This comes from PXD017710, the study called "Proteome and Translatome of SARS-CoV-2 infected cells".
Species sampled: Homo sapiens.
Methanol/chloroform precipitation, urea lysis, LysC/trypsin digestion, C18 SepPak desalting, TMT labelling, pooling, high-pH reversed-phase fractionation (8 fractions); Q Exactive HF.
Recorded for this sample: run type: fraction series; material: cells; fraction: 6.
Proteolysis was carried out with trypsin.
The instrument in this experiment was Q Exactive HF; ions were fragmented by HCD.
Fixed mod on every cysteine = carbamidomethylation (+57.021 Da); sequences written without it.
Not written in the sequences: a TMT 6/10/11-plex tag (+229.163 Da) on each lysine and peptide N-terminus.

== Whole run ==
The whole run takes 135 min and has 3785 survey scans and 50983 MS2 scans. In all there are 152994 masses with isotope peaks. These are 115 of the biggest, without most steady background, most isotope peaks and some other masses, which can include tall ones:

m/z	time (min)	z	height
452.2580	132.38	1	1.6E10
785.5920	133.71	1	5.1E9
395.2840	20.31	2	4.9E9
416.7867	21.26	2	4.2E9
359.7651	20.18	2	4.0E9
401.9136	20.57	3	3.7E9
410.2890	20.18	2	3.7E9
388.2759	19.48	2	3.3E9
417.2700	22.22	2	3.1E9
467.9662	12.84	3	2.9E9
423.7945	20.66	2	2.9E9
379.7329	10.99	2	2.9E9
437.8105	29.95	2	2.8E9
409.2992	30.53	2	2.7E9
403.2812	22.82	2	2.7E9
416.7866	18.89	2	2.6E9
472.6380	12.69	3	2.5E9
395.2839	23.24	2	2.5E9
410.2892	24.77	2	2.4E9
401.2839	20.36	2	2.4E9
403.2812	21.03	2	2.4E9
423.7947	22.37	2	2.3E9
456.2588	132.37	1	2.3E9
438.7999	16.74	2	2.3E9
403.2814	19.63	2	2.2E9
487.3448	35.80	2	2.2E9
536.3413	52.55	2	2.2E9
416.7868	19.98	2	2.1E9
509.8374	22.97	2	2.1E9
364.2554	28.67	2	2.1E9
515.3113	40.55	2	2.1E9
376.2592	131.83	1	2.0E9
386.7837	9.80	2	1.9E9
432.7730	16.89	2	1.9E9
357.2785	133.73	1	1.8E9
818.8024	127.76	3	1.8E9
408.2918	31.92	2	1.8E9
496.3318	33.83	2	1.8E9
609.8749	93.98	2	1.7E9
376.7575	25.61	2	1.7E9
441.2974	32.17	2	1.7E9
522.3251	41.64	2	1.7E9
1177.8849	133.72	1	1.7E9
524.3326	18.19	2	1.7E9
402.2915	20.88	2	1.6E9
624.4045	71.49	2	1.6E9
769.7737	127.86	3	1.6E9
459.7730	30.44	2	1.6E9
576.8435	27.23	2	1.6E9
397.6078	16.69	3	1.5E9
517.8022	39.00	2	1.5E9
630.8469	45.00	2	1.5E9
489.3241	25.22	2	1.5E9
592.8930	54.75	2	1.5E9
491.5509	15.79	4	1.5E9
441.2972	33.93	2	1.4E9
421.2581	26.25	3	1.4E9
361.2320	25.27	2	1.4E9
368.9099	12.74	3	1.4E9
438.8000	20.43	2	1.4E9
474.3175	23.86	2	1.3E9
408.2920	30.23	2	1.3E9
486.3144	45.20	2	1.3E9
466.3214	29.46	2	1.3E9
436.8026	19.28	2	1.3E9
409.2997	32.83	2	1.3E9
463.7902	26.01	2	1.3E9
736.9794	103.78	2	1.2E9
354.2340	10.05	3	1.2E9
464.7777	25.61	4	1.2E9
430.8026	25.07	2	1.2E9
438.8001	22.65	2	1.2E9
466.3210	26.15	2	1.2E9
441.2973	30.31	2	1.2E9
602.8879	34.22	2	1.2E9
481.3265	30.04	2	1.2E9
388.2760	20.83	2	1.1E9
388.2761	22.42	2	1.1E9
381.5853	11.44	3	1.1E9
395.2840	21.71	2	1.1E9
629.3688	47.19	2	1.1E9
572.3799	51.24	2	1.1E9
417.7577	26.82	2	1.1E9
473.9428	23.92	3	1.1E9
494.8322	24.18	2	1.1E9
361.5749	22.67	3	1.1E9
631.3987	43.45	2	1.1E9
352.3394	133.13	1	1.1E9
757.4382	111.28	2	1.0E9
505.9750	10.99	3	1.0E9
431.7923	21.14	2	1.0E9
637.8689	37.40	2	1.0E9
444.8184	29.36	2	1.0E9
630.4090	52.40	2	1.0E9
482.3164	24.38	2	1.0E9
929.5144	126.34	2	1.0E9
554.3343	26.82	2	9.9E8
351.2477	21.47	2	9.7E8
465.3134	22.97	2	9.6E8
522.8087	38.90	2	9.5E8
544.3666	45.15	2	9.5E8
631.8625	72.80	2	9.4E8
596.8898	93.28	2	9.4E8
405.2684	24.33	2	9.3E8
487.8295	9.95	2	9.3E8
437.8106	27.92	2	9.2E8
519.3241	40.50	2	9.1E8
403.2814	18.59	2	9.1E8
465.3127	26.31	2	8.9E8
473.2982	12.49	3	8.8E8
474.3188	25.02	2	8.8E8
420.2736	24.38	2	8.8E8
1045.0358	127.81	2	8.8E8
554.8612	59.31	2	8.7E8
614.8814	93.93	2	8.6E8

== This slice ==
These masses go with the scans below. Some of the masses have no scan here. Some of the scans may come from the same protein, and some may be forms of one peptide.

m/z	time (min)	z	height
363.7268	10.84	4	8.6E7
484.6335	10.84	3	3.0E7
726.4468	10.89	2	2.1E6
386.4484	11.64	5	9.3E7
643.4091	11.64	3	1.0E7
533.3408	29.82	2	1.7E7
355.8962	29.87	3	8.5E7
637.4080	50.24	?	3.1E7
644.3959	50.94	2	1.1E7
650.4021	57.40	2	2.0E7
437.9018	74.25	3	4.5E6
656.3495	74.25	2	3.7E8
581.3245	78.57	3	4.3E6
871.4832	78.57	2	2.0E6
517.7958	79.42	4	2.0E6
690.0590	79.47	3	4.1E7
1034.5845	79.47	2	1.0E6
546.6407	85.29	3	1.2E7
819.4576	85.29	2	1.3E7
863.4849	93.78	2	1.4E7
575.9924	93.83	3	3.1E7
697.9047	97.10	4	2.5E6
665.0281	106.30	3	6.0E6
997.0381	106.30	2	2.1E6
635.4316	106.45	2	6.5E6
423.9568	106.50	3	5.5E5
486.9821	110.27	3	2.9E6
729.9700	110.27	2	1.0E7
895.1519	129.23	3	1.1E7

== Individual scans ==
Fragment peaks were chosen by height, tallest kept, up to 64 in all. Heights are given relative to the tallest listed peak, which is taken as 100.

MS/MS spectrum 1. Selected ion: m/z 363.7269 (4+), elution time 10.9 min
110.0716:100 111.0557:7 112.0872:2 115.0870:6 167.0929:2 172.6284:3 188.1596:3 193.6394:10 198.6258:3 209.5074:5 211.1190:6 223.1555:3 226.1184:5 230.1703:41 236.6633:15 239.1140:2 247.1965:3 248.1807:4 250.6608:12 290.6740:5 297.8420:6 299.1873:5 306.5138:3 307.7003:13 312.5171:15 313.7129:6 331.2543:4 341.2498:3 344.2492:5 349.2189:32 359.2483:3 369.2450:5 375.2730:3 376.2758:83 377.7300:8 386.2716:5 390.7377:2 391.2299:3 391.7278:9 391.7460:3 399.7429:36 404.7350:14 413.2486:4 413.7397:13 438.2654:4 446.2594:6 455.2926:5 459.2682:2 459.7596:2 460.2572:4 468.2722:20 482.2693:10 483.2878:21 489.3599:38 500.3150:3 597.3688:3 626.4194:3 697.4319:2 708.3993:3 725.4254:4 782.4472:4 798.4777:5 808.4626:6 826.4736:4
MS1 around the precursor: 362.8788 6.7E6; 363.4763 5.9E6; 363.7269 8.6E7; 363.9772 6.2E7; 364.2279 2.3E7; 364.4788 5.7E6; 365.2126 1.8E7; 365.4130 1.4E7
Peaks accounted for: {"110.0716": "imm H", "112.0872": "imm R-NH3", "193.6394": "b1++", "211.1190": "int(TH-CO)", "226.1184": "int(PQ)", "230.1703": "whole tag", "239.1140": "int(TH)", "250.6608": "b2++", "290.6740": "b3-NH3++", "299.1873": "b3++", "313.7129": "y3++", "359.2483": "y1-NH3", "376.2758": "y1", "386.2716": "b1", "404.7350": "b5-H2O++", "413.7397": "b5++", "482.2693": "b6++", "483.2878": "b2-NH3", "489.3599": "y2", "500.3150": "b2", "597.3688": "b3", "626.4194": "y3", "697.4319": "a4", "708.3993": "b4-NH3", "725.4254": "b4", "798.4777": "a5", "808.4626": "b5-H2O", "826.4736": "b5"}
Peptide: RNPQTHLK (confidence 99%)
From: Catalase (CAT, P04040)

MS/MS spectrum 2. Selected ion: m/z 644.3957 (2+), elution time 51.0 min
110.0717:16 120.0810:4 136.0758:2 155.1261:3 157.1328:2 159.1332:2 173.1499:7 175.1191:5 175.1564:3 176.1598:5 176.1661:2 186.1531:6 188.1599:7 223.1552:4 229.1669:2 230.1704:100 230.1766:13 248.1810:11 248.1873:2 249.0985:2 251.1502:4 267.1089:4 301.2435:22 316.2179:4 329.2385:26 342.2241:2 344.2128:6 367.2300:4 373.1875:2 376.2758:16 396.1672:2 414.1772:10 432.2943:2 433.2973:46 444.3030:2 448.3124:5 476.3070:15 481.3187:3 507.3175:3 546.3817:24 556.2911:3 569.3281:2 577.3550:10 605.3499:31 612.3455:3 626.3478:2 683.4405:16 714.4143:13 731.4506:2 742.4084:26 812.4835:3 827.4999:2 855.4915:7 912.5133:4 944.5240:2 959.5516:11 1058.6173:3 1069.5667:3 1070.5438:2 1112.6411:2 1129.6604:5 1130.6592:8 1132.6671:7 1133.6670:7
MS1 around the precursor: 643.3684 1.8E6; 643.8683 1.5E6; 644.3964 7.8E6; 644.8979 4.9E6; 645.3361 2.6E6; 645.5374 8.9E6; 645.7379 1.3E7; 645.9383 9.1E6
Peaks accounted for: {"110.0717": "imm H", "120.0810": "imm F", "223.1552": "int(HI-CO)", "230.1704": "whole tag", "249.0985": "int(EH-H2O)", "251.1502": "int(HI)", "267.1089": "int(EH)", "301.2435": "a1", "329.2385": "b1", "342.2241": "y4++", "376.2758": "y1", "396.1672": "int(FEH-H2O)", "414.1772": "int(FEH)", "433.2973": "y2", "448.3124": "a2", "476.3070": "b2", "546.3817": "y3", "577.3550": "a3", "605.3499": "b3", "683.4405": "y4", "714.4143": "a4", "742.4084": "b4", "812.4835": "y5", "827.4999": "a5", "855.4915": "b5", "912.5133": "b6", "959.5516": "y6"}
Peptide: VFEHIGK (confidence 99%)
From: Catalase (CAT, P04040)

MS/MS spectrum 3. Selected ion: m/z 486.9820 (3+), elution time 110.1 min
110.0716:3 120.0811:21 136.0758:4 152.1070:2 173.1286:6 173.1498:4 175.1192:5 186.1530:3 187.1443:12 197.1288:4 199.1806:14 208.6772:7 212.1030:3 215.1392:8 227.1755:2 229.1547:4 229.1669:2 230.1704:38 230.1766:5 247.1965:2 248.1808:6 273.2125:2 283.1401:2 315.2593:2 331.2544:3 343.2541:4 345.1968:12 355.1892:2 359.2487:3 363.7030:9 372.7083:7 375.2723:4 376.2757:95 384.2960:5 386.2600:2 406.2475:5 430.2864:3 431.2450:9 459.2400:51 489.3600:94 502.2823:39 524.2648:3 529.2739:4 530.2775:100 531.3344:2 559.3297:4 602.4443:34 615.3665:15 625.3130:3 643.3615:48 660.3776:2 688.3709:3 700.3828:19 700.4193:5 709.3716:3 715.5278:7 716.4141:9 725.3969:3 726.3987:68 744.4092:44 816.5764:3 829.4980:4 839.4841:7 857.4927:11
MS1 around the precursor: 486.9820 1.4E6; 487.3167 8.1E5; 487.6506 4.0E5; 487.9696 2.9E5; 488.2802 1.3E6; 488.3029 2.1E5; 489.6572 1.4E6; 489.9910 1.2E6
Peaks accounted for: {"187.1443": "int(LT-CO)", "197.1288": "int(LT-H2O)", "199.1806": "int(LL-CO)", "215.1392": "int(LT)", "227.1755": "int(LL)", "230.1704": "whole tag", "345.1968": "b1", "359.2487": "y1-NH3", "376.2757": "y1", "431.2450": "a2", "459.2400": "b2", "489.3600": "y2", "502.2823": "a3", "530.2775": "b3", "602.4443": "y3", "615.3665": "a4", "643.3615": "b4", "715.5278": "y4", "716.4141": "a5", "726.3987": "b5-H2O", "744.4092": "b5", "816.5764": "y5", "829.4980": "a6", "839.4841": "b6-H2O", "857.4927": "b6"}
Peptide: DNALTLLIK (confidence 99%)
From: Protein unc-45 homolog A (UNC45A, Q9H3U1)

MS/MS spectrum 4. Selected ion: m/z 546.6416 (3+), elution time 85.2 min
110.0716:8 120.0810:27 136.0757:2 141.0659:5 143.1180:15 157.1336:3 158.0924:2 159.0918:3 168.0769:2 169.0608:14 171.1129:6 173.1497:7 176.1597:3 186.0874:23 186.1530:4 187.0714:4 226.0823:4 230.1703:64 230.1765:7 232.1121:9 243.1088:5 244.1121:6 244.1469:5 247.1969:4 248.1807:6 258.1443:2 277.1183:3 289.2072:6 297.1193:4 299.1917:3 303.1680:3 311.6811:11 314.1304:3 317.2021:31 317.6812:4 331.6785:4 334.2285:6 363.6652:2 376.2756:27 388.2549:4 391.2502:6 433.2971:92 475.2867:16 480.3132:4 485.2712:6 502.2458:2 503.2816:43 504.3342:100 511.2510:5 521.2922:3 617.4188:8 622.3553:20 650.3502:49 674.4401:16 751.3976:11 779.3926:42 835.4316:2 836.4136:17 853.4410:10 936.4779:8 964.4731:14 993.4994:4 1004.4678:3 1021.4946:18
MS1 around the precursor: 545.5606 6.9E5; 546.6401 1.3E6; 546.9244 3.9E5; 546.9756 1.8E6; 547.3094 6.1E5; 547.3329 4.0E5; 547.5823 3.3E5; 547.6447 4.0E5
Peaks accounted for: {"120.0810": "imm F", "143.1180": "int(GL-CO)", "158.0924": "int(GQ-CO)", "159.0918": "imm W", "169.0608": "int(EG-H2O)", "171.1129": "int(GL)", "186.0874": "int(GQ)", "187.0714": "int(EG)", "230.1703": "whole tag", "243.1088": "int(GQG)", "277.1183": "int(FE)", "289.2072": "a1", "317.2021": "b1", "376.2756": "y1", "433.2971": "y2", "475.2867": "a2", "485.2712": "b2-H2O", "503.2816": "b2", "504.3342": "y3", "617.4188": "y4", "622.3553": "a3", "650.3502": "b3", "674.4401": "y5", "751.3976": "a4", "779.3926": "b4", "836.4136": "b5", "936.4779": "a6", "964.4731": "b6", "993.4994": "a7", "1004.4678": "b7-NH3", "1021.4946": "b7"}
Peptide: SWFEGQGLAGK (confidence 99%)
From: Protein unc-45 homolog A (UNC45A, Q9H3U1)

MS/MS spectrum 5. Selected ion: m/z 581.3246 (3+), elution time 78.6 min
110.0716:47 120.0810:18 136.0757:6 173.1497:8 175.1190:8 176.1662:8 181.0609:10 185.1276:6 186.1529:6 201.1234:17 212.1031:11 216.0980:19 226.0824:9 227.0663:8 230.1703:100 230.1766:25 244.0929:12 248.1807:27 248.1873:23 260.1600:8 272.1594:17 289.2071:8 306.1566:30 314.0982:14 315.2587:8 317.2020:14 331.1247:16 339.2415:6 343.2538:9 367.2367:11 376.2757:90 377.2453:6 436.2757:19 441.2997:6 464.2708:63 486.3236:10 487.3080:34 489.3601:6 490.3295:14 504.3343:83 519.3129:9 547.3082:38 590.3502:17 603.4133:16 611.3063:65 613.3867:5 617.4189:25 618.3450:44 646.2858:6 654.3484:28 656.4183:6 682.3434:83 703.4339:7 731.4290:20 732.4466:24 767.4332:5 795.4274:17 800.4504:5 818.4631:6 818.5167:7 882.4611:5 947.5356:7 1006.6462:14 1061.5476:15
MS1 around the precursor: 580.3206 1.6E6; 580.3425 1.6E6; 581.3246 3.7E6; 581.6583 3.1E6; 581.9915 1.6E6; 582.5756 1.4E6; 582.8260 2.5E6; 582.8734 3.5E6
Peaks accounted for: {"120.0810": "imm F", "185.1276": "int(AL)", "201.1234": "int(LS)", "216.0980": "int(SQ)", "230.1703": "whole tag", "244.0929": "int(QD)", "272.1594": "int(ALS)", "289.2071": "a1", "317.2020": "b1", "331.1247": "int(SQD)", "376.2757": "y1", "436.2757": "a2", "464.2708": "b2", "486.3236": "y2-H2O", "487.3080": "y2-NH3", "504.3343": "y2", "547.3082": "b3-CH4SO", "611.3063": "b3", "617.4189": "y3", "618.3450": "b4-CH4SO", "654.3484": "a4", "682.3434": "b4", "731.4290": "b5-CH4SO", "732.4466": "y4", "767.4332": "a5", "795.4274": "b5", "818.4631": "b6-CH4SO", "882.4611": "b6", "947.5356": "y6", "1061.5476": "b8-CH4SO"}
Peptide: SFM[+15.9949]ALSQDIQK (confidence 99%)
From: Caprin-1 (CAPRIN1, Q14444)

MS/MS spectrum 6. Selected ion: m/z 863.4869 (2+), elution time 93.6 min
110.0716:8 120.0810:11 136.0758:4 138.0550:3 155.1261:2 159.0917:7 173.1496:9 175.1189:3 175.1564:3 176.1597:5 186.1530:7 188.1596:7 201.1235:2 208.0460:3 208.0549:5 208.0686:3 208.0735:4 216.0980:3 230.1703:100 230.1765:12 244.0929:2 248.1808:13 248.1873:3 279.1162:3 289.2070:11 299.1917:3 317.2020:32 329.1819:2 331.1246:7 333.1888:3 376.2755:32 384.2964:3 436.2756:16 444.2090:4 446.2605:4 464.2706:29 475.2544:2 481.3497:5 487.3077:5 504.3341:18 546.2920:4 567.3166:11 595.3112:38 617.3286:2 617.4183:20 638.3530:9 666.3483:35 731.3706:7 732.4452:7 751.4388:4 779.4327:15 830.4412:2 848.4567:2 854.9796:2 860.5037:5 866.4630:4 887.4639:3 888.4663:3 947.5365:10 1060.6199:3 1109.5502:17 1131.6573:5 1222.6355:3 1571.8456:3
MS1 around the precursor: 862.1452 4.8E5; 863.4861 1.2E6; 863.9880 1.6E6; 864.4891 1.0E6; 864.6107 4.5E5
Compared with scan 5, this peptide measures about 15.99 Da lighter. Shared peaks include that scan's b1, b2, y1, y2, y3, y4 and y6. Shifted by that mass: scan 5's b3 to 595.3112, b4 to 666.3483, b5 to 779.4327, b6 to 866.4630.
Peaks accounted for: {"120.0810": "imm F", "201.1235": "int(LS)", "216.0980": "int(SQ)", "230.1703": "whole tag", "244.0929": "int(QD)", "279.1162": "int(FM)", "289.2070": "a1", "317.2020": "b1", "329.1819": "int(LSQ)", "331.1246": "int(SQD)", "376.2755": "y1", "436.2756": "a2", "444.2090": "int(LSQD)", "446.2605": "b2-H2O", "464.2706": "b2", "487.3077": "y2-NH3", "504.3341": "y2", "567.3166": "a3", "595.3112": "b3", "617.4183": "y3", "638.3530": "a4", "666.3483": "b4", "732.4452": "y4", "751.4388": "a5", "779.4327": "b5", "848.4567": "b6-H2O", "860.5037": "y5", "866.4630": "b6", "947.5365": "y6", "1060.6199": "y7", "1109.5502": "b8", "1131.6573": "y8", "1222.6355": "b9"}
Peptide: SFMALSQDIQK (confidence 99%)
From: Caprin-1 (CAPRIN1, Q14444)

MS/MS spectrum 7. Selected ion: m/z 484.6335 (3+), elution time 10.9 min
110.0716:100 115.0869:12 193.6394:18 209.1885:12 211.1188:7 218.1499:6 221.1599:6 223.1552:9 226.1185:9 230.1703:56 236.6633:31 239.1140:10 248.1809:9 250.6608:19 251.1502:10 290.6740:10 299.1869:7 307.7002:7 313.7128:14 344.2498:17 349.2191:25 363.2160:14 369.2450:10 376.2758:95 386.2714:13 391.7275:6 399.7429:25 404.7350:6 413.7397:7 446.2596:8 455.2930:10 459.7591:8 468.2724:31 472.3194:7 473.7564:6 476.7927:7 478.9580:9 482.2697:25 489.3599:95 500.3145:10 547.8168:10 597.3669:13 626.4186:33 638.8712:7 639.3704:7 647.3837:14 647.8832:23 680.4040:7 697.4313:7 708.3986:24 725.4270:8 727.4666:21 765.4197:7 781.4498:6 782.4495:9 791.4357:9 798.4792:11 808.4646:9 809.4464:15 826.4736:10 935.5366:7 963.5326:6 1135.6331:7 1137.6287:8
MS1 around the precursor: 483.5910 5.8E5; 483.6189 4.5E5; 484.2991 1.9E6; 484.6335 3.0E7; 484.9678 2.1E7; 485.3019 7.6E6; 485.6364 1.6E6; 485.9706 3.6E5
The same neutral mass as scan 1, in a different charge state and at about the same time. Recurring here: that scan's b4, b5, b5++, b6++, y1, y2, y3 and y3++.
Peaks accounted for: {"110.0716": "imm H", "193.6394": "b1++", "211.1188": "int(TH-CO)", "223.1552": "int(HL-CO)", "226.1185": "int(PQ)", "230.1703": "whole tag", "239.1140": "int(TH)", "250.6608": "b2++", "251.1502": "int(HL)", "290.6740": "b3-NH3++", "299.1869": "b3++", "313.7128": "y3++", "363.2160": "b4++", "376.2758": "y1", "386.2714": "b1", "404.7350": "b5-H2O++", "413.7397": "b5++", "472.3194": "a2", "473.7564": "b6-NH3++", "476.7927": "y6++", "478.9580": "precursor-NH3+++", "482.2697": "b6++", "489.3599": "y2", "500.3145": "b2", "597.3669": "b3", "626.4186": "y3", "697.4313": "a4", "708.3986": "b4-NH3", "725.4270": "b4", "727.4666": "y4", "798.4792": "a5", "808.4646": "b5-H2O", "809.4464": "b5-NH3", "826.4736": "b5", "935.5366": "a6", "963.5326": "b6"}
Peptide: RNPQTHLK (confidence 99%)
From: Catalase (CAT, P04040)

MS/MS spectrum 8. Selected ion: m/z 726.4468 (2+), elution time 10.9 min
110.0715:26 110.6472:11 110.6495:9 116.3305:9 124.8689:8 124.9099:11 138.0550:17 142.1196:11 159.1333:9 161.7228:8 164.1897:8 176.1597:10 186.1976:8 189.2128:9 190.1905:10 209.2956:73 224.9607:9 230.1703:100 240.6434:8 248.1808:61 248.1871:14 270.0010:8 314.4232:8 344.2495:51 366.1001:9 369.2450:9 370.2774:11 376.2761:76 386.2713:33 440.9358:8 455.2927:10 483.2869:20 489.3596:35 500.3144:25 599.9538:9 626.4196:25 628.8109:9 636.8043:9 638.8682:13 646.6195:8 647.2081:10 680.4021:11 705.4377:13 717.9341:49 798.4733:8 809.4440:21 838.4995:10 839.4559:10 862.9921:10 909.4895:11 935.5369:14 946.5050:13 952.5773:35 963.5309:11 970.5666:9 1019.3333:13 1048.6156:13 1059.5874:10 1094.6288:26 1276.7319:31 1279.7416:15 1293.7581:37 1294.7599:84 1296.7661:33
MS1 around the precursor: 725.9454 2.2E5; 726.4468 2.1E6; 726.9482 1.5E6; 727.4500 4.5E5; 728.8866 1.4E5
The same neutral mass as scan 7, in a different charge state and at about the same time. The peaks in common include scan 7's b1, b2, b6, y1, y2 and y3.
Peaks accounted for: {"110.0715": "imm H", "230.1703": "whole tag", "376.2761": "y1", "386.2713": "b1", "483.2869": "b2-NH3", "489.3596": "y2", "500.3144": "b2", "626.4196": "y3", "717.9341": "precursor-NH3++", "809.4440": "b5-NH3", "838.4995": "y5-NH3", "935.5369": "a6", "946.5050": "b6-NH3", "952.5773": "y6", "963.5309": "b6", "1048.6156": "y7-H2O", "1059.5874": "b7-NH3"}
Peptide: RNPQTHLK (confidence 95%)
From: Catalase (CAT, P04040)

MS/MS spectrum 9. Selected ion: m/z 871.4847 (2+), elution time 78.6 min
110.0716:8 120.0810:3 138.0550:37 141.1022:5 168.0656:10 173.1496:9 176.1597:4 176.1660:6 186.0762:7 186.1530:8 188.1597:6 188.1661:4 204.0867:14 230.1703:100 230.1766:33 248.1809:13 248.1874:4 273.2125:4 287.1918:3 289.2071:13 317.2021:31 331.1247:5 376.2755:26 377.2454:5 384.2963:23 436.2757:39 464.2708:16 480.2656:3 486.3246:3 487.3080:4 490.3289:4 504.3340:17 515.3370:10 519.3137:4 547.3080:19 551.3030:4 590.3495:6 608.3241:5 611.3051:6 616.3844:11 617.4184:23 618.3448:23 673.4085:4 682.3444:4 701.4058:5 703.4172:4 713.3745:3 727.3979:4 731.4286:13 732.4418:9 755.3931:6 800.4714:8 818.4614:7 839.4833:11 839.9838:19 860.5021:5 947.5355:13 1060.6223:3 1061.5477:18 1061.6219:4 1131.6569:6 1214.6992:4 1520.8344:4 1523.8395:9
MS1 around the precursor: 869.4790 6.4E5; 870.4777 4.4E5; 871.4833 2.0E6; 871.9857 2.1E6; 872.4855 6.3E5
Same neutral mass as scan 5, at another charge and at about the same time. Recurring here: scan 5's b2, b3, b4, y1, y2, y3, y4 and y6.
Peaks accounted for: {"120.0810": "imm F", "230.1703": "whole tag", "289.2071": "a1", "317.2021": "b1", "331.1247": "int(SQD)", "376.2755": "y1", "436.2757": "a2", "464.2708": "b2", "486.3246": "y2-H2O", "487.3080": "y2-NH3", "504.3340": "y2", "547.3080": "b3-CH4SO", "611.3051": "b3", "617.4184": "y3", "618.3448": "b4-CH4SO", "682.3444": "b4", "731.4286": "b5-CH4SO", "732.4418": "y4", "818.4614": "b6-CH4SO", "839.4833": "precursor-CH4SO++", "839.9838": "precursor-CH4SO++ M+1", "860.5021": "y5", "947.5355": "y6", "1060.6223": "y7", "1061.5477": "b8-CH4SO", "1061.6219": "y7 M+1", "1131.6569": "y8", "1214.6992": "y9-CH4SO"}
Peptide: SFM[+15.9949]ALSQDIQK (confidence 99%)
From: Caprin-1 (CAPRIN1, Q14444)

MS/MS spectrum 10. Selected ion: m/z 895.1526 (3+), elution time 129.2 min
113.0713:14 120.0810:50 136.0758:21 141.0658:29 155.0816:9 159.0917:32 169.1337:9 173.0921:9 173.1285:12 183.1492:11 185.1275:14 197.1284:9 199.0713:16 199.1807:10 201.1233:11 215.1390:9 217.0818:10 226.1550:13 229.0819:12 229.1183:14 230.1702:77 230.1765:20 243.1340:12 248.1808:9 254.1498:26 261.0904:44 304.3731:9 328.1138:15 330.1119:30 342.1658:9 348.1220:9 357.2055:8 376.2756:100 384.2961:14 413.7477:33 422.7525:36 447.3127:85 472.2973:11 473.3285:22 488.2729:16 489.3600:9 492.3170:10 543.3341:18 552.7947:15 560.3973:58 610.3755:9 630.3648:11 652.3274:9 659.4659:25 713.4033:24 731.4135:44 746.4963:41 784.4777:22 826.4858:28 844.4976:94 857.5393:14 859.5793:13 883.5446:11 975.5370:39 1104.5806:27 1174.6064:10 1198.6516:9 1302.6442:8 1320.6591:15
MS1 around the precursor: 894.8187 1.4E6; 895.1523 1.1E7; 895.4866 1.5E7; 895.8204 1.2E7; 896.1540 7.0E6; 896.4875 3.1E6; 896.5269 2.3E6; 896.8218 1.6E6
Peaks accounted for: {"173.1285": "int(LS-CO)", "185.1275": "int(IA)", "197.1284": "int(TL-H2O)", "199.0713": "int(ES-H2O)", "201.1233": "int(LS)", "215.1390": "int(TL)", "217.0818": "int(ES)", "230.1702": "whole tag", "243.1340": "int(EI)", "261.0904": "int(ME)", "330.1119": "int(MES-H2O)", "348.1220": "int(MES)", "376.2756": "y1", "447.3127": "y2", "472.2973": "b2", "543.3341": "b3", "560.3973": "y3", "630.3648": "b4", "659.4659": "y4", "713.4033": "b5-H2O", "731.4135": "b5", "746.4963": "y5", "826.4858": "b6-H2O", "844.4976": "b6", "859.5793": "y6", "975.5370": "b7", "1104.5806": "b8", "1302.6442": "b10-H2O", "1320.6591": "b10"}
Peptide: EIASTLMESEMMEILSVLAK (confidence 99%)
From: Protein unc-45 homolog A (UNC45A, Q9H3U1)

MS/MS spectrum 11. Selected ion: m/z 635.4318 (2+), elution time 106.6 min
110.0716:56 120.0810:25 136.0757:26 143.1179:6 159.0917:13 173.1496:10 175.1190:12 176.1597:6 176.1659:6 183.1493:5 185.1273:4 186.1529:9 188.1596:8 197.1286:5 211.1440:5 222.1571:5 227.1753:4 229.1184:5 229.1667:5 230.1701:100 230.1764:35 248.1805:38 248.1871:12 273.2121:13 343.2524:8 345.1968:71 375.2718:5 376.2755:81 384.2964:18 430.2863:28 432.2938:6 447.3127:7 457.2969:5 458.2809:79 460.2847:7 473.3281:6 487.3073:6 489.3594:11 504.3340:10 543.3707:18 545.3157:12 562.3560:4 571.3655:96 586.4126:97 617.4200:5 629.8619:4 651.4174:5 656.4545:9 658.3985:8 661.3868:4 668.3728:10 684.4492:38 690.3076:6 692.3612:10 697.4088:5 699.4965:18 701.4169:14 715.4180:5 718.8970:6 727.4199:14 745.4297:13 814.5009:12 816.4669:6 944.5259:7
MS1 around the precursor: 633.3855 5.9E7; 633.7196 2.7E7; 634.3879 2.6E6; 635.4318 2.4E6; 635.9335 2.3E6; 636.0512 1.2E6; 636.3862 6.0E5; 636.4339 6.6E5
Peaks accounted for: {"183.1493": "int(LP-CO)", "211.1440": "int(LP)", "227.1753": "int(LL)", "230.1701": "whole tag", "345.1968": "b1", "376.2755": "y1", "430.2863": "a2", "458.2809": "b2", "489.3594": "y2", "543.3707": "a3", "571.3655": "b3", "586.4126": "y3", "656.4545": "a4", "684.4492": "b4", "699.4965": "y4"}
Peptide: DLLLPIK (confidence 99%)
From: Mitochondrial amidoxime-reducing component 1 (MTARC1, Q5VT66)

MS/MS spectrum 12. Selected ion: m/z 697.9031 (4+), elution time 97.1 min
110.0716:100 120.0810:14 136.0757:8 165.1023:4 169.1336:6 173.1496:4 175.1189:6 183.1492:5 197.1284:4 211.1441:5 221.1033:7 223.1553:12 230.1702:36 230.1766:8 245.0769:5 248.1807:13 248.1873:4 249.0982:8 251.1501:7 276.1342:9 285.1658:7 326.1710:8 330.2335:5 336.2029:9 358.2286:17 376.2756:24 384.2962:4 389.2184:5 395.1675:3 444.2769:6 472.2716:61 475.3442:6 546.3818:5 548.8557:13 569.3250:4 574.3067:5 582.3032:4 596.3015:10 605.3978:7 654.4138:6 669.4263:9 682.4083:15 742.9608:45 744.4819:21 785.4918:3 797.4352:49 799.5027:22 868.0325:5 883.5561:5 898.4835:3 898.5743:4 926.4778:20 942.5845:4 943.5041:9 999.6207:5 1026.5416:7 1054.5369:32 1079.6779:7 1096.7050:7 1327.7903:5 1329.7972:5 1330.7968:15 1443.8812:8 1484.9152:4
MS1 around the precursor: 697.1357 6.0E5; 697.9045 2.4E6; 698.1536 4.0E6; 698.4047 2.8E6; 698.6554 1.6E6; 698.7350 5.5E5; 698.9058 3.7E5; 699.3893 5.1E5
Peaks accounted for: {"110.0716": "imm H", "120.0810": "imm F", "169.1336": "int(PV-CO)", "183.1492": "int(PL-CO)", "197.1284": "int(PV)", "211.1441": "int(PL)", "223.1553": "int(HI-CO)", "230.1702": "whole tag", "245.0769": "int(DE)", "251.1501": "int(HI)", "276.1342": "int(FQ)", "326.1710": "int(PLD)", "330.2335": "a1", "358.2286": "b1", "376.2756": "y1", "389.2184": "int(IFQ)", "395.1675": "int(EQH)", "444.2769": "a2", "472.2716": "b2", "475.3442": "y2", "546.3818": "y3", "548.8557": "y8++", "569.3250": "b3", "596.3015": "b8++", "605.3978": "y9++", "654.4138": "a4", "669.4263": "y10++", "682.4083": "b4", "742.9608": "y11++", "744.4819": "y5", "797.4352": "b5", "799.5027": "y12++", "868.0325": "y13++", "883.5561": "y6-NH3", "898.4835": "a6", "926.4778": "b6", "1026.5416": "a7", "1054.5369": "b7", "1079.6779": "y8-NH3", "1096.7050": "y8", "1484.9152": "y11"}
Peptide: QNPLDEQHIFQLPVRPTAVK (confidence 99%)
From: Protein zwilch homolog (ZWILCH, Q9H900)

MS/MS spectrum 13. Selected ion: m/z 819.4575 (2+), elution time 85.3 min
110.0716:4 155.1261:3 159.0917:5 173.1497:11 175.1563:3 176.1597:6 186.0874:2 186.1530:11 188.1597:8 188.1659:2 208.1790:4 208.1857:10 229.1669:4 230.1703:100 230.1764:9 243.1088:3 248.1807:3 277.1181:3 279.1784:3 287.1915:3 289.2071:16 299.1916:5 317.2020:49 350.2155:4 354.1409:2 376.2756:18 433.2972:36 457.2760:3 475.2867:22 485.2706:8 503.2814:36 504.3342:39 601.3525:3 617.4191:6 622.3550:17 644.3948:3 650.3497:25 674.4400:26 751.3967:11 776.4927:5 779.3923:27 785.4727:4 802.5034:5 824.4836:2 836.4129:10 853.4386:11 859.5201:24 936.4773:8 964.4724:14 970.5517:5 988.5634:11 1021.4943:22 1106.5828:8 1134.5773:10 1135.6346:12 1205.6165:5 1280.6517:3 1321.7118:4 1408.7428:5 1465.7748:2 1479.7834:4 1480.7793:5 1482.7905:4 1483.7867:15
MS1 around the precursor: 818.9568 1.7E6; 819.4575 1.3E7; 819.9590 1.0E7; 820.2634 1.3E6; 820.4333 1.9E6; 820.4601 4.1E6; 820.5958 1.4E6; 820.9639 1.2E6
The same neutral mass as scan 4, in a different charge state and at about the same time. The peaks in common include that scan's b5, b6, b7, y1, y2, y3, y4 and y5.
Peaks accounted for: {"159.0917": "imm W", "186.0874": "int(GQ)", "230.1703": "whole tag", "243.1088": "int(GQG)", "277.1181": "int(FE)", "289.2071": "a1", "317.2020": "b1", "376.2756": "y1", "433.2972": "y2", "475.2867": "a2", "485.2706": "b2-H2O", "503.2814": "b2", "504.3342": "y3", "617.4191": "y4", "622.3550": "a3", "650.3497": "b3", "674.4400": "y5", "751.3967": "a4", "779.3923": "b4", "785.4727": "y6-NH3", "802.5034": "y6", "836.4129": "b5", "859.5201": "y7", "936.4773": "a6", "964.4724": "b6", "970.5517": "y8-H2O", "988.5634": "y8", "1021.4943": "b7", "1106.5828": "a8", "1134.5773": "b8", "1135.6346": "y9", "1205.6165": "b9", "1321.7118": "y10"}
Peptide: SWFEGQGLAGK (confidence 99%)
From: Protein unc-45 homolog A (UNC45A, Q9H3U1)

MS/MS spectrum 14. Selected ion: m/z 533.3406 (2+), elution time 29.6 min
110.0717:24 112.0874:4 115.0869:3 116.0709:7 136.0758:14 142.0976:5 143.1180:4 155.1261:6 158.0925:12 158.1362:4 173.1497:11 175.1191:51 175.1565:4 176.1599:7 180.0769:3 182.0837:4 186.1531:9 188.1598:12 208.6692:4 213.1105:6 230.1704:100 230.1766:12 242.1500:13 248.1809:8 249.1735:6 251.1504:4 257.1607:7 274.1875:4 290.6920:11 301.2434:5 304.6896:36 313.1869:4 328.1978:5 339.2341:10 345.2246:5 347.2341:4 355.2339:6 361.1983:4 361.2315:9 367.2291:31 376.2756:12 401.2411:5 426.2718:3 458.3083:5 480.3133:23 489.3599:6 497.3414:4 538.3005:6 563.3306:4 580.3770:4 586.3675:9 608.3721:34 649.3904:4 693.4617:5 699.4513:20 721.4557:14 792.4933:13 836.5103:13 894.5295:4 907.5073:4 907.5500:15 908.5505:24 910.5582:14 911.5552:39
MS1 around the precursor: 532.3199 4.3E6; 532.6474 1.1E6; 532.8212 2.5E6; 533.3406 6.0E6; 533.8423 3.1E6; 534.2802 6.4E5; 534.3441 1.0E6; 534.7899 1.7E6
Peaks accounted for: {"110.0717": "imm H", "112.0874": "imm R-NH3", "158.0925": "y1-NH3", "175.1191": "y1", "230.1704": "whole tag", "257.1607": "y2-NH3", "274.1875": "y2", "313.1869": "int(QLA)", "328.1978": "y3-NH3", "339.2341": "a1", "345.2246": "y3", "355.2339": "int(LQL)", "361.2315": "b4++", "367.2291": "b1", "426.2718": "int(LQLA)", "458.3083": "y4", "480.3133": "b2", "580.3770": "a3", "586.3675": "y5", "608.3721": "b3", "693.4617": "a4", "699.4513": "y6", "721.4557": "b4", "792.4933": "b5"}
Peptide: HLQLAVR (confidence 99%)
From: Histone H2A type 2-B (H2AC21, Q8IUE6)

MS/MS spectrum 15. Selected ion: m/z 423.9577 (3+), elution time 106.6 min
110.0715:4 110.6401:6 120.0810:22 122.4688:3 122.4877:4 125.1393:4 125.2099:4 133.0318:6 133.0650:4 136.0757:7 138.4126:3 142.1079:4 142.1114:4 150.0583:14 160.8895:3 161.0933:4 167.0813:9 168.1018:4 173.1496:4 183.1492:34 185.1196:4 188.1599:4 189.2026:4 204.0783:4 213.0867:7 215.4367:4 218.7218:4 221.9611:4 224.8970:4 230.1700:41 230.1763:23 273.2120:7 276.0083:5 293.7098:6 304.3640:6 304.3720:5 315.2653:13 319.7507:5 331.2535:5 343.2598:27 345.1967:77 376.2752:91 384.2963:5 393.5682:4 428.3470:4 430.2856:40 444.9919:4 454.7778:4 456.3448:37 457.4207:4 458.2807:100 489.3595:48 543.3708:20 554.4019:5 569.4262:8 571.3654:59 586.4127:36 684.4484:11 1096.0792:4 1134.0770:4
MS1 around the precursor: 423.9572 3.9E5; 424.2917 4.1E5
Same neutral mass as scan 11, in a different charge state and at about the same time. Shared peaks include that scan's b1, b2, b3, b4, y1, y2 and y3.
Peaks accounted for: {"230.1700": "whole tag", "293.7098": "y3++", "345.1967": "b1", "376.2752": "y1", "430.2856": "a2", "458.2807": "b2", "489.3595": "y2", "543.3708": "a3", "571.3654": "b3", "586.4127": "y3", "684.4484": "b4"}
Peptide: DLLLPIK (confidence 95%)
From: Mitochondrial amidoxime-reducing component 1 (MTARC1, Q5VT66)

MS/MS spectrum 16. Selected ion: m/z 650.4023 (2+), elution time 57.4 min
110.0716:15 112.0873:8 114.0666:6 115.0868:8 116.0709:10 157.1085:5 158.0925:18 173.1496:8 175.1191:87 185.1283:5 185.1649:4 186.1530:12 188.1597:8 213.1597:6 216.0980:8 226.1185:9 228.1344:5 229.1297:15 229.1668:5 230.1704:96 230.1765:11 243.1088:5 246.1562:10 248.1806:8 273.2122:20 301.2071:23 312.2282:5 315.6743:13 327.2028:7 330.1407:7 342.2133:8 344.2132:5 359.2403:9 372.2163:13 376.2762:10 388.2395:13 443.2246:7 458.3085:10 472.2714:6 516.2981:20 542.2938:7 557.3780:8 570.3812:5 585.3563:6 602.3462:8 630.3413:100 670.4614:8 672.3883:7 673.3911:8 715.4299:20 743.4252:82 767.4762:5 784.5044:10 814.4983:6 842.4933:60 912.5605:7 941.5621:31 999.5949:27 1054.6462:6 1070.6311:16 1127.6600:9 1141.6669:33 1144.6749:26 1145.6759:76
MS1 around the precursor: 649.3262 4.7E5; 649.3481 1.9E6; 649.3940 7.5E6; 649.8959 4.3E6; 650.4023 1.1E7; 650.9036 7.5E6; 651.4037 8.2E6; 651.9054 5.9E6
Peaks accounted for: {"112.0873": "imm R-NH3", "157.1085": "y1-H2O", "158.0925": "y1-NH3", "175.1191": "y1", "185.1283": "int(LA)", "185.1649": "int(LV-CO)", "213.1597": "int(LV)", "216.0980": "int(SQ)", "228.1344": "int(NL)", "229.1297": "y2-NH3", "230.1704": "whole tag", "243.1088": "int(QN)", "246.1562": "y2", "273.2122": "a1", "301.2071": "b1", "312.2282": "int(LVV)", "327.2028": "int(NLV)", "330.1407": "int(SQN)", "342.2133": "y3-NH3", "359.2403": "y3", "388.2395": "b2", "443.2246": "int(SQNL)", "458.3085": "y4", "516.2981": "b3", "557.3780": "y5", "602.3462": "a4", "630.3413": "b4", "670.4614": "y6", "715.4299": "a5", "743.4252": "b5", "767.4762": "y7-NH3", "784.5044": "y7", "814.4983": "a6", "842.4933": "b6", "912.5605": "y8", "941.5621": "b7", "999.5949": "y9", "1054.6462": "b8"}
Peptide: ASQNLVVLAR (confidence 99%)
From: Protein unc-45 homolog A (UNC45A, Q9H3U1)

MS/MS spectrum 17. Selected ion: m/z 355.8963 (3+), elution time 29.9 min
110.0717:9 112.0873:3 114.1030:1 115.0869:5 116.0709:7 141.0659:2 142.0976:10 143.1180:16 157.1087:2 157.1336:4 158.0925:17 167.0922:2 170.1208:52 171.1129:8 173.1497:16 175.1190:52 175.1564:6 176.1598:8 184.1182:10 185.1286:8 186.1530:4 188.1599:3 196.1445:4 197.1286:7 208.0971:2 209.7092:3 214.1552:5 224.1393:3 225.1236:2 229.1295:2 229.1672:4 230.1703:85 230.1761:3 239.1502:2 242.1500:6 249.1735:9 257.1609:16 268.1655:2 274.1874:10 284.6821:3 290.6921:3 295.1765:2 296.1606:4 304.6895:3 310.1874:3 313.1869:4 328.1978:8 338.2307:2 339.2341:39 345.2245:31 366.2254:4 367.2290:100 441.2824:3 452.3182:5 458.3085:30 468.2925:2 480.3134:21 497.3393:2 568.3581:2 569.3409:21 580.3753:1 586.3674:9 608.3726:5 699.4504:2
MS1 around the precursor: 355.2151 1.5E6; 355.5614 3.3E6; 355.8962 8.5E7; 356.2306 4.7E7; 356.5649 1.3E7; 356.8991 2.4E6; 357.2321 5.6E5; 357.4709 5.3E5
Same neutral mass as scan 14, at another charge and at about the same time. The peaks in common include scan 14's b2, b3, y1, y2, y3, y4, y5 and y6.
Peaks accounted for: {"110.0717": "imm H", "112.0873": "imm R-NH3", "143.1180": "int(AV-CO)", "157.1087": "y1-H2O", "157.1336": "int(LA-CO)", "158.0925": "y1-NH3", "171.1129": "int(AV)", "175.1190": "y1", "184.1182": "b1++", "185.1286": "int(LA)", "214.1552": "int(LQ-CO)", "230.1703": "whole tag", "242.1500": "int(LQ)", "257.1609": "y2-NH3", "274.1874": "y2", "304.6895": "b3++", "313.1869": "int(QLA)", "328.1978": "y3-NH3", "339.2341": "a1", "345.2245": "y3", "367.2290": "b1", "441.2824": "y4-NH3", "452.3182": "a2", "458.3085": "y4", "480.3134": "b2", "569.3409": "y5-NH3", "580.3753": "a3", "586.3674": "y5", "608.3726": "b3", "699.4504": "y6"}
Peptide: HLQLAVR (confidence 99%)
From: Histone H2A type 2-B (H2AC21, Q8IUE6)

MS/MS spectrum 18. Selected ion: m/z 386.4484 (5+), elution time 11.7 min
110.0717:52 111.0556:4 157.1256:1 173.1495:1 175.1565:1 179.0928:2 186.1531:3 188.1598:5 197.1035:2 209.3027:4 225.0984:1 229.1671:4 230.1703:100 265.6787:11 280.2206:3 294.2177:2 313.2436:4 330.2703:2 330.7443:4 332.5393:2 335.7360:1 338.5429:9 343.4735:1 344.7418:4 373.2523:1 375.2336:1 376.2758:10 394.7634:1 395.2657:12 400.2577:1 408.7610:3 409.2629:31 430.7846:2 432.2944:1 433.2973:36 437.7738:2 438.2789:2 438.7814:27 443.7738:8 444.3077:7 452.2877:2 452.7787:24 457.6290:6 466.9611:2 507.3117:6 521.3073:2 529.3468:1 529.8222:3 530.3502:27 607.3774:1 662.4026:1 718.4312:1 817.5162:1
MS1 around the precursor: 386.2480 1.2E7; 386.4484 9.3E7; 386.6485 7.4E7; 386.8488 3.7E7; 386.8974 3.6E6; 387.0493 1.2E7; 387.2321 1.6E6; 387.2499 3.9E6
Peaks accounted for: {"110.0717": "imm H", "197.1035": "int(SH-CO)", "225.0984": "int(SH)", "230.1703": "whole tag", "265.6787": "y3++", "294.2177": "b1++", "335.7360": "b2-H2O++", "344.7418": "b2++", "376.2758": "y1", "400.2577": "b3-H2O++", "409.2629": "b3++", "433.2973": "y2", "443.7738": "b4-H2O++", "444.3077": "y4++", "452.7787": "b4++", "466.9611": "b6+++", "521.3073": "b5++", "530.3502": "y3", "817.5162": "b3"}
Peptide: KTESHKPGK (confidence 99%)
From: Histone H2A type 2-B (H2AC21, Q8IUE6)

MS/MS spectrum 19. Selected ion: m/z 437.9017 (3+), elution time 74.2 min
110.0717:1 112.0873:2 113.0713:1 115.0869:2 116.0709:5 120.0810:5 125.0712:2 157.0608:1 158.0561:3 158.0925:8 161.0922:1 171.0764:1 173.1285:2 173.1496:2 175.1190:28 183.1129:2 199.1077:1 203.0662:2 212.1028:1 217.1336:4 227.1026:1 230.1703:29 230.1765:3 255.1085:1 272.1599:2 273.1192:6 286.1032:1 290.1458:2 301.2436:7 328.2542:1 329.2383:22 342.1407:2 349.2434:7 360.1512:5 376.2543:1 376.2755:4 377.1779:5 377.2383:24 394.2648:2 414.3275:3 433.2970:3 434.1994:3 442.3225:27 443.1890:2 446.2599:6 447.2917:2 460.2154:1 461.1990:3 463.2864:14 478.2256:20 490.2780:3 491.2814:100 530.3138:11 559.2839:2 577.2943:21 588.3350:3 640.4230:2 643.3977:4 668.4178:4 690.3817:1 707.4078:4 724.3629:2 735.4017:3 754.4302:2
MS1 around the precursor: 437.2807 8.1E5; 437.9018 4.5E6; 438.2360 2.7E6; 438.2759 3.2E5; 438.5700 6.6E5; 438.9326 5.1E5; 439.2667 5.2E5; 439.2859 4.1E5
Peaks accounted for: {"112.0873": "imm R-NH3", "120.0810": "imm F", "158.0925": "y1-NH3", "175.1190": "y1", "203.0662": "int(SD)", "212.1028": "int(NP)", "230.1703": "whole tag", "273.1192": "y2-NH3", "290.1458": "y2", "349.2434": "a1", "360.1512": "y3-NH3", "377.1779": "y3", "377.2383": "b1", "460.2154": "y4-H2O", "461.1990": "y4-NH3", "463.2864": "a2", "478.2256": "y4", "491.2814": "b2", "559.2839": "y5-H2O", "577.2943": "y5", "588.3350": "b3", "707.4078": "a4", "724.3629": "y6", "735.4017": "b4"}
Peptide: FNPFVTSDR (confidence 99%)
From: Large ribosomal subunit protein uL24 (RPL26, P61254) (or a close relative)

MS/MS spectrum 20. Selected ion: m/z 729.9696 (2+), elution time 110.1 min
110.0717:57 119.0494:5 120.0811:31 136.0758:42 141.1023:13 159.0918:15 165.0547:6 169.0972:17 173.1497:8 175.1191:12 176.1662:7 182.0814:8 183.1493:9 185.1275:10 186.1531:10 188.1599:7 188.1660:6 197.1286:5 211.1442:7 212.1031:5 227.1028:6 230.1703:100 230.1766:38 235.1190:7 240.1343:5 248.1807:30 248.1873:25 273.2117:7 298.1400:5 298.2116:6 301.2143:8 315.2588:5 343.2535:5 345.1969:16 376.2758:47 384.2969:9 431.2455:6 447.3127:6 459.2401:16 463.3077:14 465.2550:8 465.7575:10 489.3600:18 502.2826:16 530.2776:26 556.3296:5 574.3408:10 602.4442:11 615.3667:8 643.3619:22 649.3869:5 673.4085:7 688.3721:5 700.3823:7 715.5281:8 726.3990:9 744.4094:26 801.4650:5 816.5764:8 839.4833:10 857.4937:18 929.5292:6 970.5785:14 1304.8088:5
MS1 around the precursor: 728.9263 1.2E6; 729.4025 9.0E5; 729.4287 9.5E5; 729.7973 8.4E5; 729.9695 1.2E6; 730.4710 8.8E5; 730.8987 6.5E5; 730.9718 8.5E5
Same neutral mass as scan 3, in a different charge state and at about the same time. Recurring here: scan 3's b4, b5, b6, y1, y2, y3, y4 and y5.
Peaks accounted for: {"230.1703": "whole tag", "345.1969": "b1", "376.2758": "y1", "431.2455": "a2", "459.2401": "b2", "489.3600": "y2", "502.2826": "a3", "530.2776": "b3", "602.4442": "y3", "615.3667": "a4", "643.3619": "b4", "715.5281": "y4", "726.3990": "b5-H2O", "744.4094": "b5", "816.5764": "y5", "839.4833": "b6-H2O", "857.4937": "b6", "970.5785": "b7"}
Peptide: DNALTLLIK (confidence 99%)
From: Protein unc-45 homolog A (UNC45A, Q9H3U1)

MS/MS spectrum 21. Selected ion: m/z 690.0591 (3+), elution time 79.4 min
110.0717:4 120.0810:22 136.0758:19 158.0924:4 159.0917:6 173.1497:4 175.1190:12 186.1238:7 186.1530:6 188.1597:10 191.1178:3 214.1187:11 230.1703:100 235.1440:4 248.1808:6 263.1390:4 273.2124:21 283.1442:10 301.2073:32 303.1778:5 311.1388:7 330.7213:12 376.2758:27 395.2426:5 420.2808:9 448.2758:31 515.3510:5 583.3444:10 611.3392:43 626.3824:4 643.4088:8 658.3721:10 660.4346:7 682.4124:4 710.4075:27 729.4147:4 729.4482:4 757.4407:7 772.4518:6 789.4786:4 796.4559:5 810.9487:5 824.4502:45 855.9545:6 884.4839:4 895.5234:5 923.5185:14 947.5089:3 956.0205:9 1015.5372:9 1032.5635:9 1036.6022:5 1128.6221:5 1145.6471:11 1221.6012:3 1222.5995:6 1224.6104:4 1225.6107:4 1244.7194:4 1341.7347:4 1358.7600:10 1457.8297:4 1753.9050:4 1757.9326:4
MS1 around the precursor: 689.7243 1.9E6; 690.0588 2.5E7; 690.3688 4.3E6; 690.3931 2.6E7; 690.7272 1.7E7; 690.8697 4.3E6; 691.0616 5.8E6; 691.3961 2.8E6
Peaks accounted for: {"120.0810": "imm F", "136.0758": "imm Y", "186.1238": "int(VN-CO)", "214.1187": "int(VN)", "230.1703": "whole tag", "235.1440": "int(YV-CO)", "263.1390": "int(YV)", "273.2124": "a1", "283.1442": "int(FY-CO)", "301.2073": "b1", "311.1388": "int(FY)", "330.7213": "y3++", "376.2758": "y1", "395.2426": "y4++", "420.2808": "a2", "448.2758": "b2", "515.3510": "y2-NH3", "583.3444": "a3", "611.3392": "b3", "643.4088": "y3-NH3", "660.4346": "y3", "682.4124": "a4", "710.4075": "b4", "729.4147": "y10++", "772.4518": "y4-NH3", "789.4786": "y4", "796.4559": "a5", "810.9487": "y11++", "824.4502": "b5", "884.4839": "y12++", "895.5234": "a6", "923.5185": "b6", "1015.5372": "y6-NH3", "1032.5635": "y6", "1036.6022": "b7", "1128.6221": "y7-NH3", "1145.6471": "y7", "1244.7194": "y8", "1341.7347": "y9-NH3", "1358.7600": "y9", "1457.8297": "y10"}
Peptide: AFYVNVLNEEQRK (confidence 99%)
From: Catalase (CAT, P04040)

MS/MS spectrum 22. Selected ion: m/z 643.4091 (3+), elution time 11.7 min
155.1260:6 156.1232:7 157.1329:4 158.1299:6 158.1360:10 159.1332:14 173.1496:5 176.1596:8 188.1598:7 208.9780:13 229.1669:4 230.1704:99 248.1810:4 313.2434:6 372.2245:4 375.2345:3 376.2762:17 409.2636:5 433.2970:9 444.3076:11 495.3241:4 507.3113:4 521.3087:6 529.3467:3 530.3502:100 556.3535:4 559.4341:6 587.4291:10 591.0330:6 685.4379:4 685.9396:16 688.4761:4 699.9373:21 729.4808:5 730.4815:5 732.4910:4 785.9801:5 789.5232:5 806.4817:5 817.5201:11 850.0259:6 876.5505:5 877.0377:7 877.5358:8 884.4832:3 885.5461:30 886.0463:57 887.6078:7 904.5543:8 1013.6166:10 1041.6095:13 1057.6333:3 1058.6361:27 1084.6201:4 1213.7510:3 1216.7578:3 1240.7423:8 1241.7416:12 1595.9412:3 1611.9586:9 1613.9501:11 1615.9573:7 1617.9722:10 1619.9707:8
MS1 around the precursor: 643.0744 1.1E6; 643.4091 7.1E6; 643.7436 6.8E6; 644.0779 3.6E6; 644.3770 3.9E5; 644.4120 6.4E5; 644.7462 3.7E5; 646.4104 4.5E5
The same neutral mass as scan 18, at another charge and at about the same time. Recurring here: that scan's b3, b3++, b5++, y1, y2, y3 and y4++.
Peaks accounted for: {"230.1704": "whole tag", "376.2762": "y1", "409.2636": "b3++", "433.2970": "y2", "444.3076": "y4++", "521.3087": "b5++", "530.3502": "y3", "556.3535": "y6++", "559.4341": "a1", "587.4291": "b1", "688.4761": "b2", "699.9373": "b6++", "789.5232": "a3", "817.5201": "b3", "876.5505": "a4", "887.6078": "y4", "904.5543": "b4", "1013.6166": "a5", "1041.6095": "b5", "1240.7423": "y7", "1241.7416": "y7 M+1"}
Peptide: KTESHKPGK (confidence 99%)
From: Histone H2A type 2-B (H2AC21, Q8IUE6)

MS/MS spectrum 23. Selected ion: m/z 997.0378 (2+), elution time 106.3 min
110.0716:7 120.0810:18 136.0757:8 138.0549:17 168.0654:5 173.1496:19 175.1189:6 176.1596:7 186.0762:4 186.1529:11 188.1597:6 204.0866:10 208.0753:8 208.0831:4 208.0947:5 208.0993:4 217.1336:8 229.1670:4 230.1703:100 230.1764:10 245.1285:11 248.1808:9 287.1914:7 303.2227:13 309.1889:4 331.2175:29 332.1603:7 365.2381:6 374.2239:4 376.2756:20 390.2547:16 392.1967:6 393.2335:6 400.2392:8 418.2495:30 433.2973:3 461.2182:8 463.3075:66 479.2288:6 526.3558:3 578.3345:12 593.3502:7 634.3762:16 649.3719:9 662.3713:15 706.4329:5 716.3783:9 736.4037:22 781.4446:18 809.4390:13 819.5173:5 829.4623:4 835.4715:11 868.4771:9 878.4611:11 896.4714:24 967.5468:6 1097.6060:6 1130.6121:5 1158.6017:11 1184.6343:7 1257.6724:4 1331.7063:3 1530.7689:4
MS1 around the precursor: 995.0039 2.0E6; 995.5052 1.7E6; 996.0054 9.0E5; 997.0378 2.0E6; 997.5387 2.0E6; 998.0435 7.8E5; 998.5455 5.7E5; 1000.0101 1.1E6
Peaks accounted for: {"120.0810": "imm F", "136.0757": "imm Y", "217.1336": "int(PF-CO)", "230.1703": "whole tag", "245.1285": "int(PF)", "303.2227": "a1", "331.2175": "b1", "332.1603": "int(SPF)", "376.2756": "y1", "390.2547": "a2", "392.1967": "int(PFF)", "400.2392": "b2-H2O", "418.2495": "b2", "463.3075": "y2", "479.2288": "int(SPFF)", "578.3345": "y3", "634.3762": "a4", "649.3719": "y4", "662.3713": "b4", "736.4037": "y5", "781.4446": "a5", "809.4390": "b5", "835.4715": "y6", "868.4771": "a6", "878.4611": "b6-H2O", "896.4714": "b6", "1097.6060": "y8", "1130.6121": "a8", "1158.6017": "b8", "1184.6343": "y9", "1257.6724": "b9", "1331.7063": "y10", "1530.7689": "b12"}
Peptide: TSPFFSVYVSADSK (confidence 99%)
From: Endothelin-converting enzyme 1 (ECE1, P42892)

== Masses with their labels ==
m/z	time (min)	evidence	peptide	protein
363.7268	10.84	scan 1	RNPQTHLK	CAT
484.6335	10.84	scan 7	RNPQTHLK	CAT
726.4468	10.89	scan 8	RNPQTHLK	CAT
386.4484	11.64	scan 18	KTESHKPGK	H2AC21
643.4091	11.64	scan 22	KTESHKPGK	H2AC21
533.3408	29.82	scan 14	HLQLAVR	H2AC21
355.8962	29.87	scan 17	HLQLAVR	H2AC21
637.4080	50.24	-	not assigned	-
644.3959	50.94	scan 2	VFEHIGK	CAT
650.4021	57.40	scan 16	ASQNLVVLAR	UNC45A
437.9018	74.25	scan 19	FNPFVTSDR	RPL26 (or a close relative)
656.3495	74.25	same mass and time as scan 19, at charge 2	FNPFVTSDR	RPL26 (or a close relative)
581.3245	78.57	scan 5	SFM[+15.9949]ALSQDIQK	CAPRIN1
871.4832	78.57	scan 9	SFM[+15.9949]ALSQDIQK	CAPRIN1
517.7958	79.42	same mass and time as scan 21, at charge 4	AFYVNVLNEEQRK	CAT
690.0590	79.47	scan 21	AFYVNVLNEEQRK	CAT
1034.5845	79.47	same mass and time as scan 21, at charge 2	AFYVNVLNEEQRK	CAT
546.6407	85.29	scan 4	SWFEGQGLAGK	UNC45A
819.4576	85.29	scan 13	SWFEGQGLAGK	UNC45A
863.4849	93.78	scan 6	SFMALSQDIQK	CAPRIN1
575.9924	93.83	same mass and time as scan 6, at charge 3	SFMALSQDIQK	CAPRIN1
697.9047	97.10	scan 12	QNPLDEQHIFQLPVRPTAVK	ZWILCH
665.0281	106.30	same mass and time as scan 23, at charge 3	TSPFFSVYVSADSK	ECE1
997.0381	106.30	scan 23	TSPFFSVYVSADSK	ECE1
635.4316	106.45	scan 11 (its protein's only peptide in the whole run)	DLLLPIK	MTARC1 (rests on one peptide)
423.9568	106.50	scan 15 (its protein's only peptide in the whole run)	DLLLPIK	MTARC1 (rests on one peptide)
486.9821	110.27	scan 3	DNALTLLIK	UNC45A
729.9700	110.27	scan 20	DNALTLLIK	UNC45A
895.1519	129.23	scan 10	EIASTLMESEMMEILSVLAK	UNC45A

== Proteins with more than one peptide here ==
- Scans 1, 2, 7, 8 and 21: 3 peptides of Catalase (CAT, P04040). These scans cover residues 99-105, 170-177 and 445-457 of its 527 residues.
- Scans 3, 4, 10, 13, 16 and 20: 4 peptides of Protein unc-45 homolog A (UNC45A, Q9H3U1). These scans cover residues 174-183, 313-321, 401-411 and 895-914 of its 944 residues.
- Scans 14, 17, 18 and 22: 2 peptides of Histone H2A type 2-B (H2AC21, Q8IUE6). These scans cover residues 83-89 and 120-128 of its 130 residues.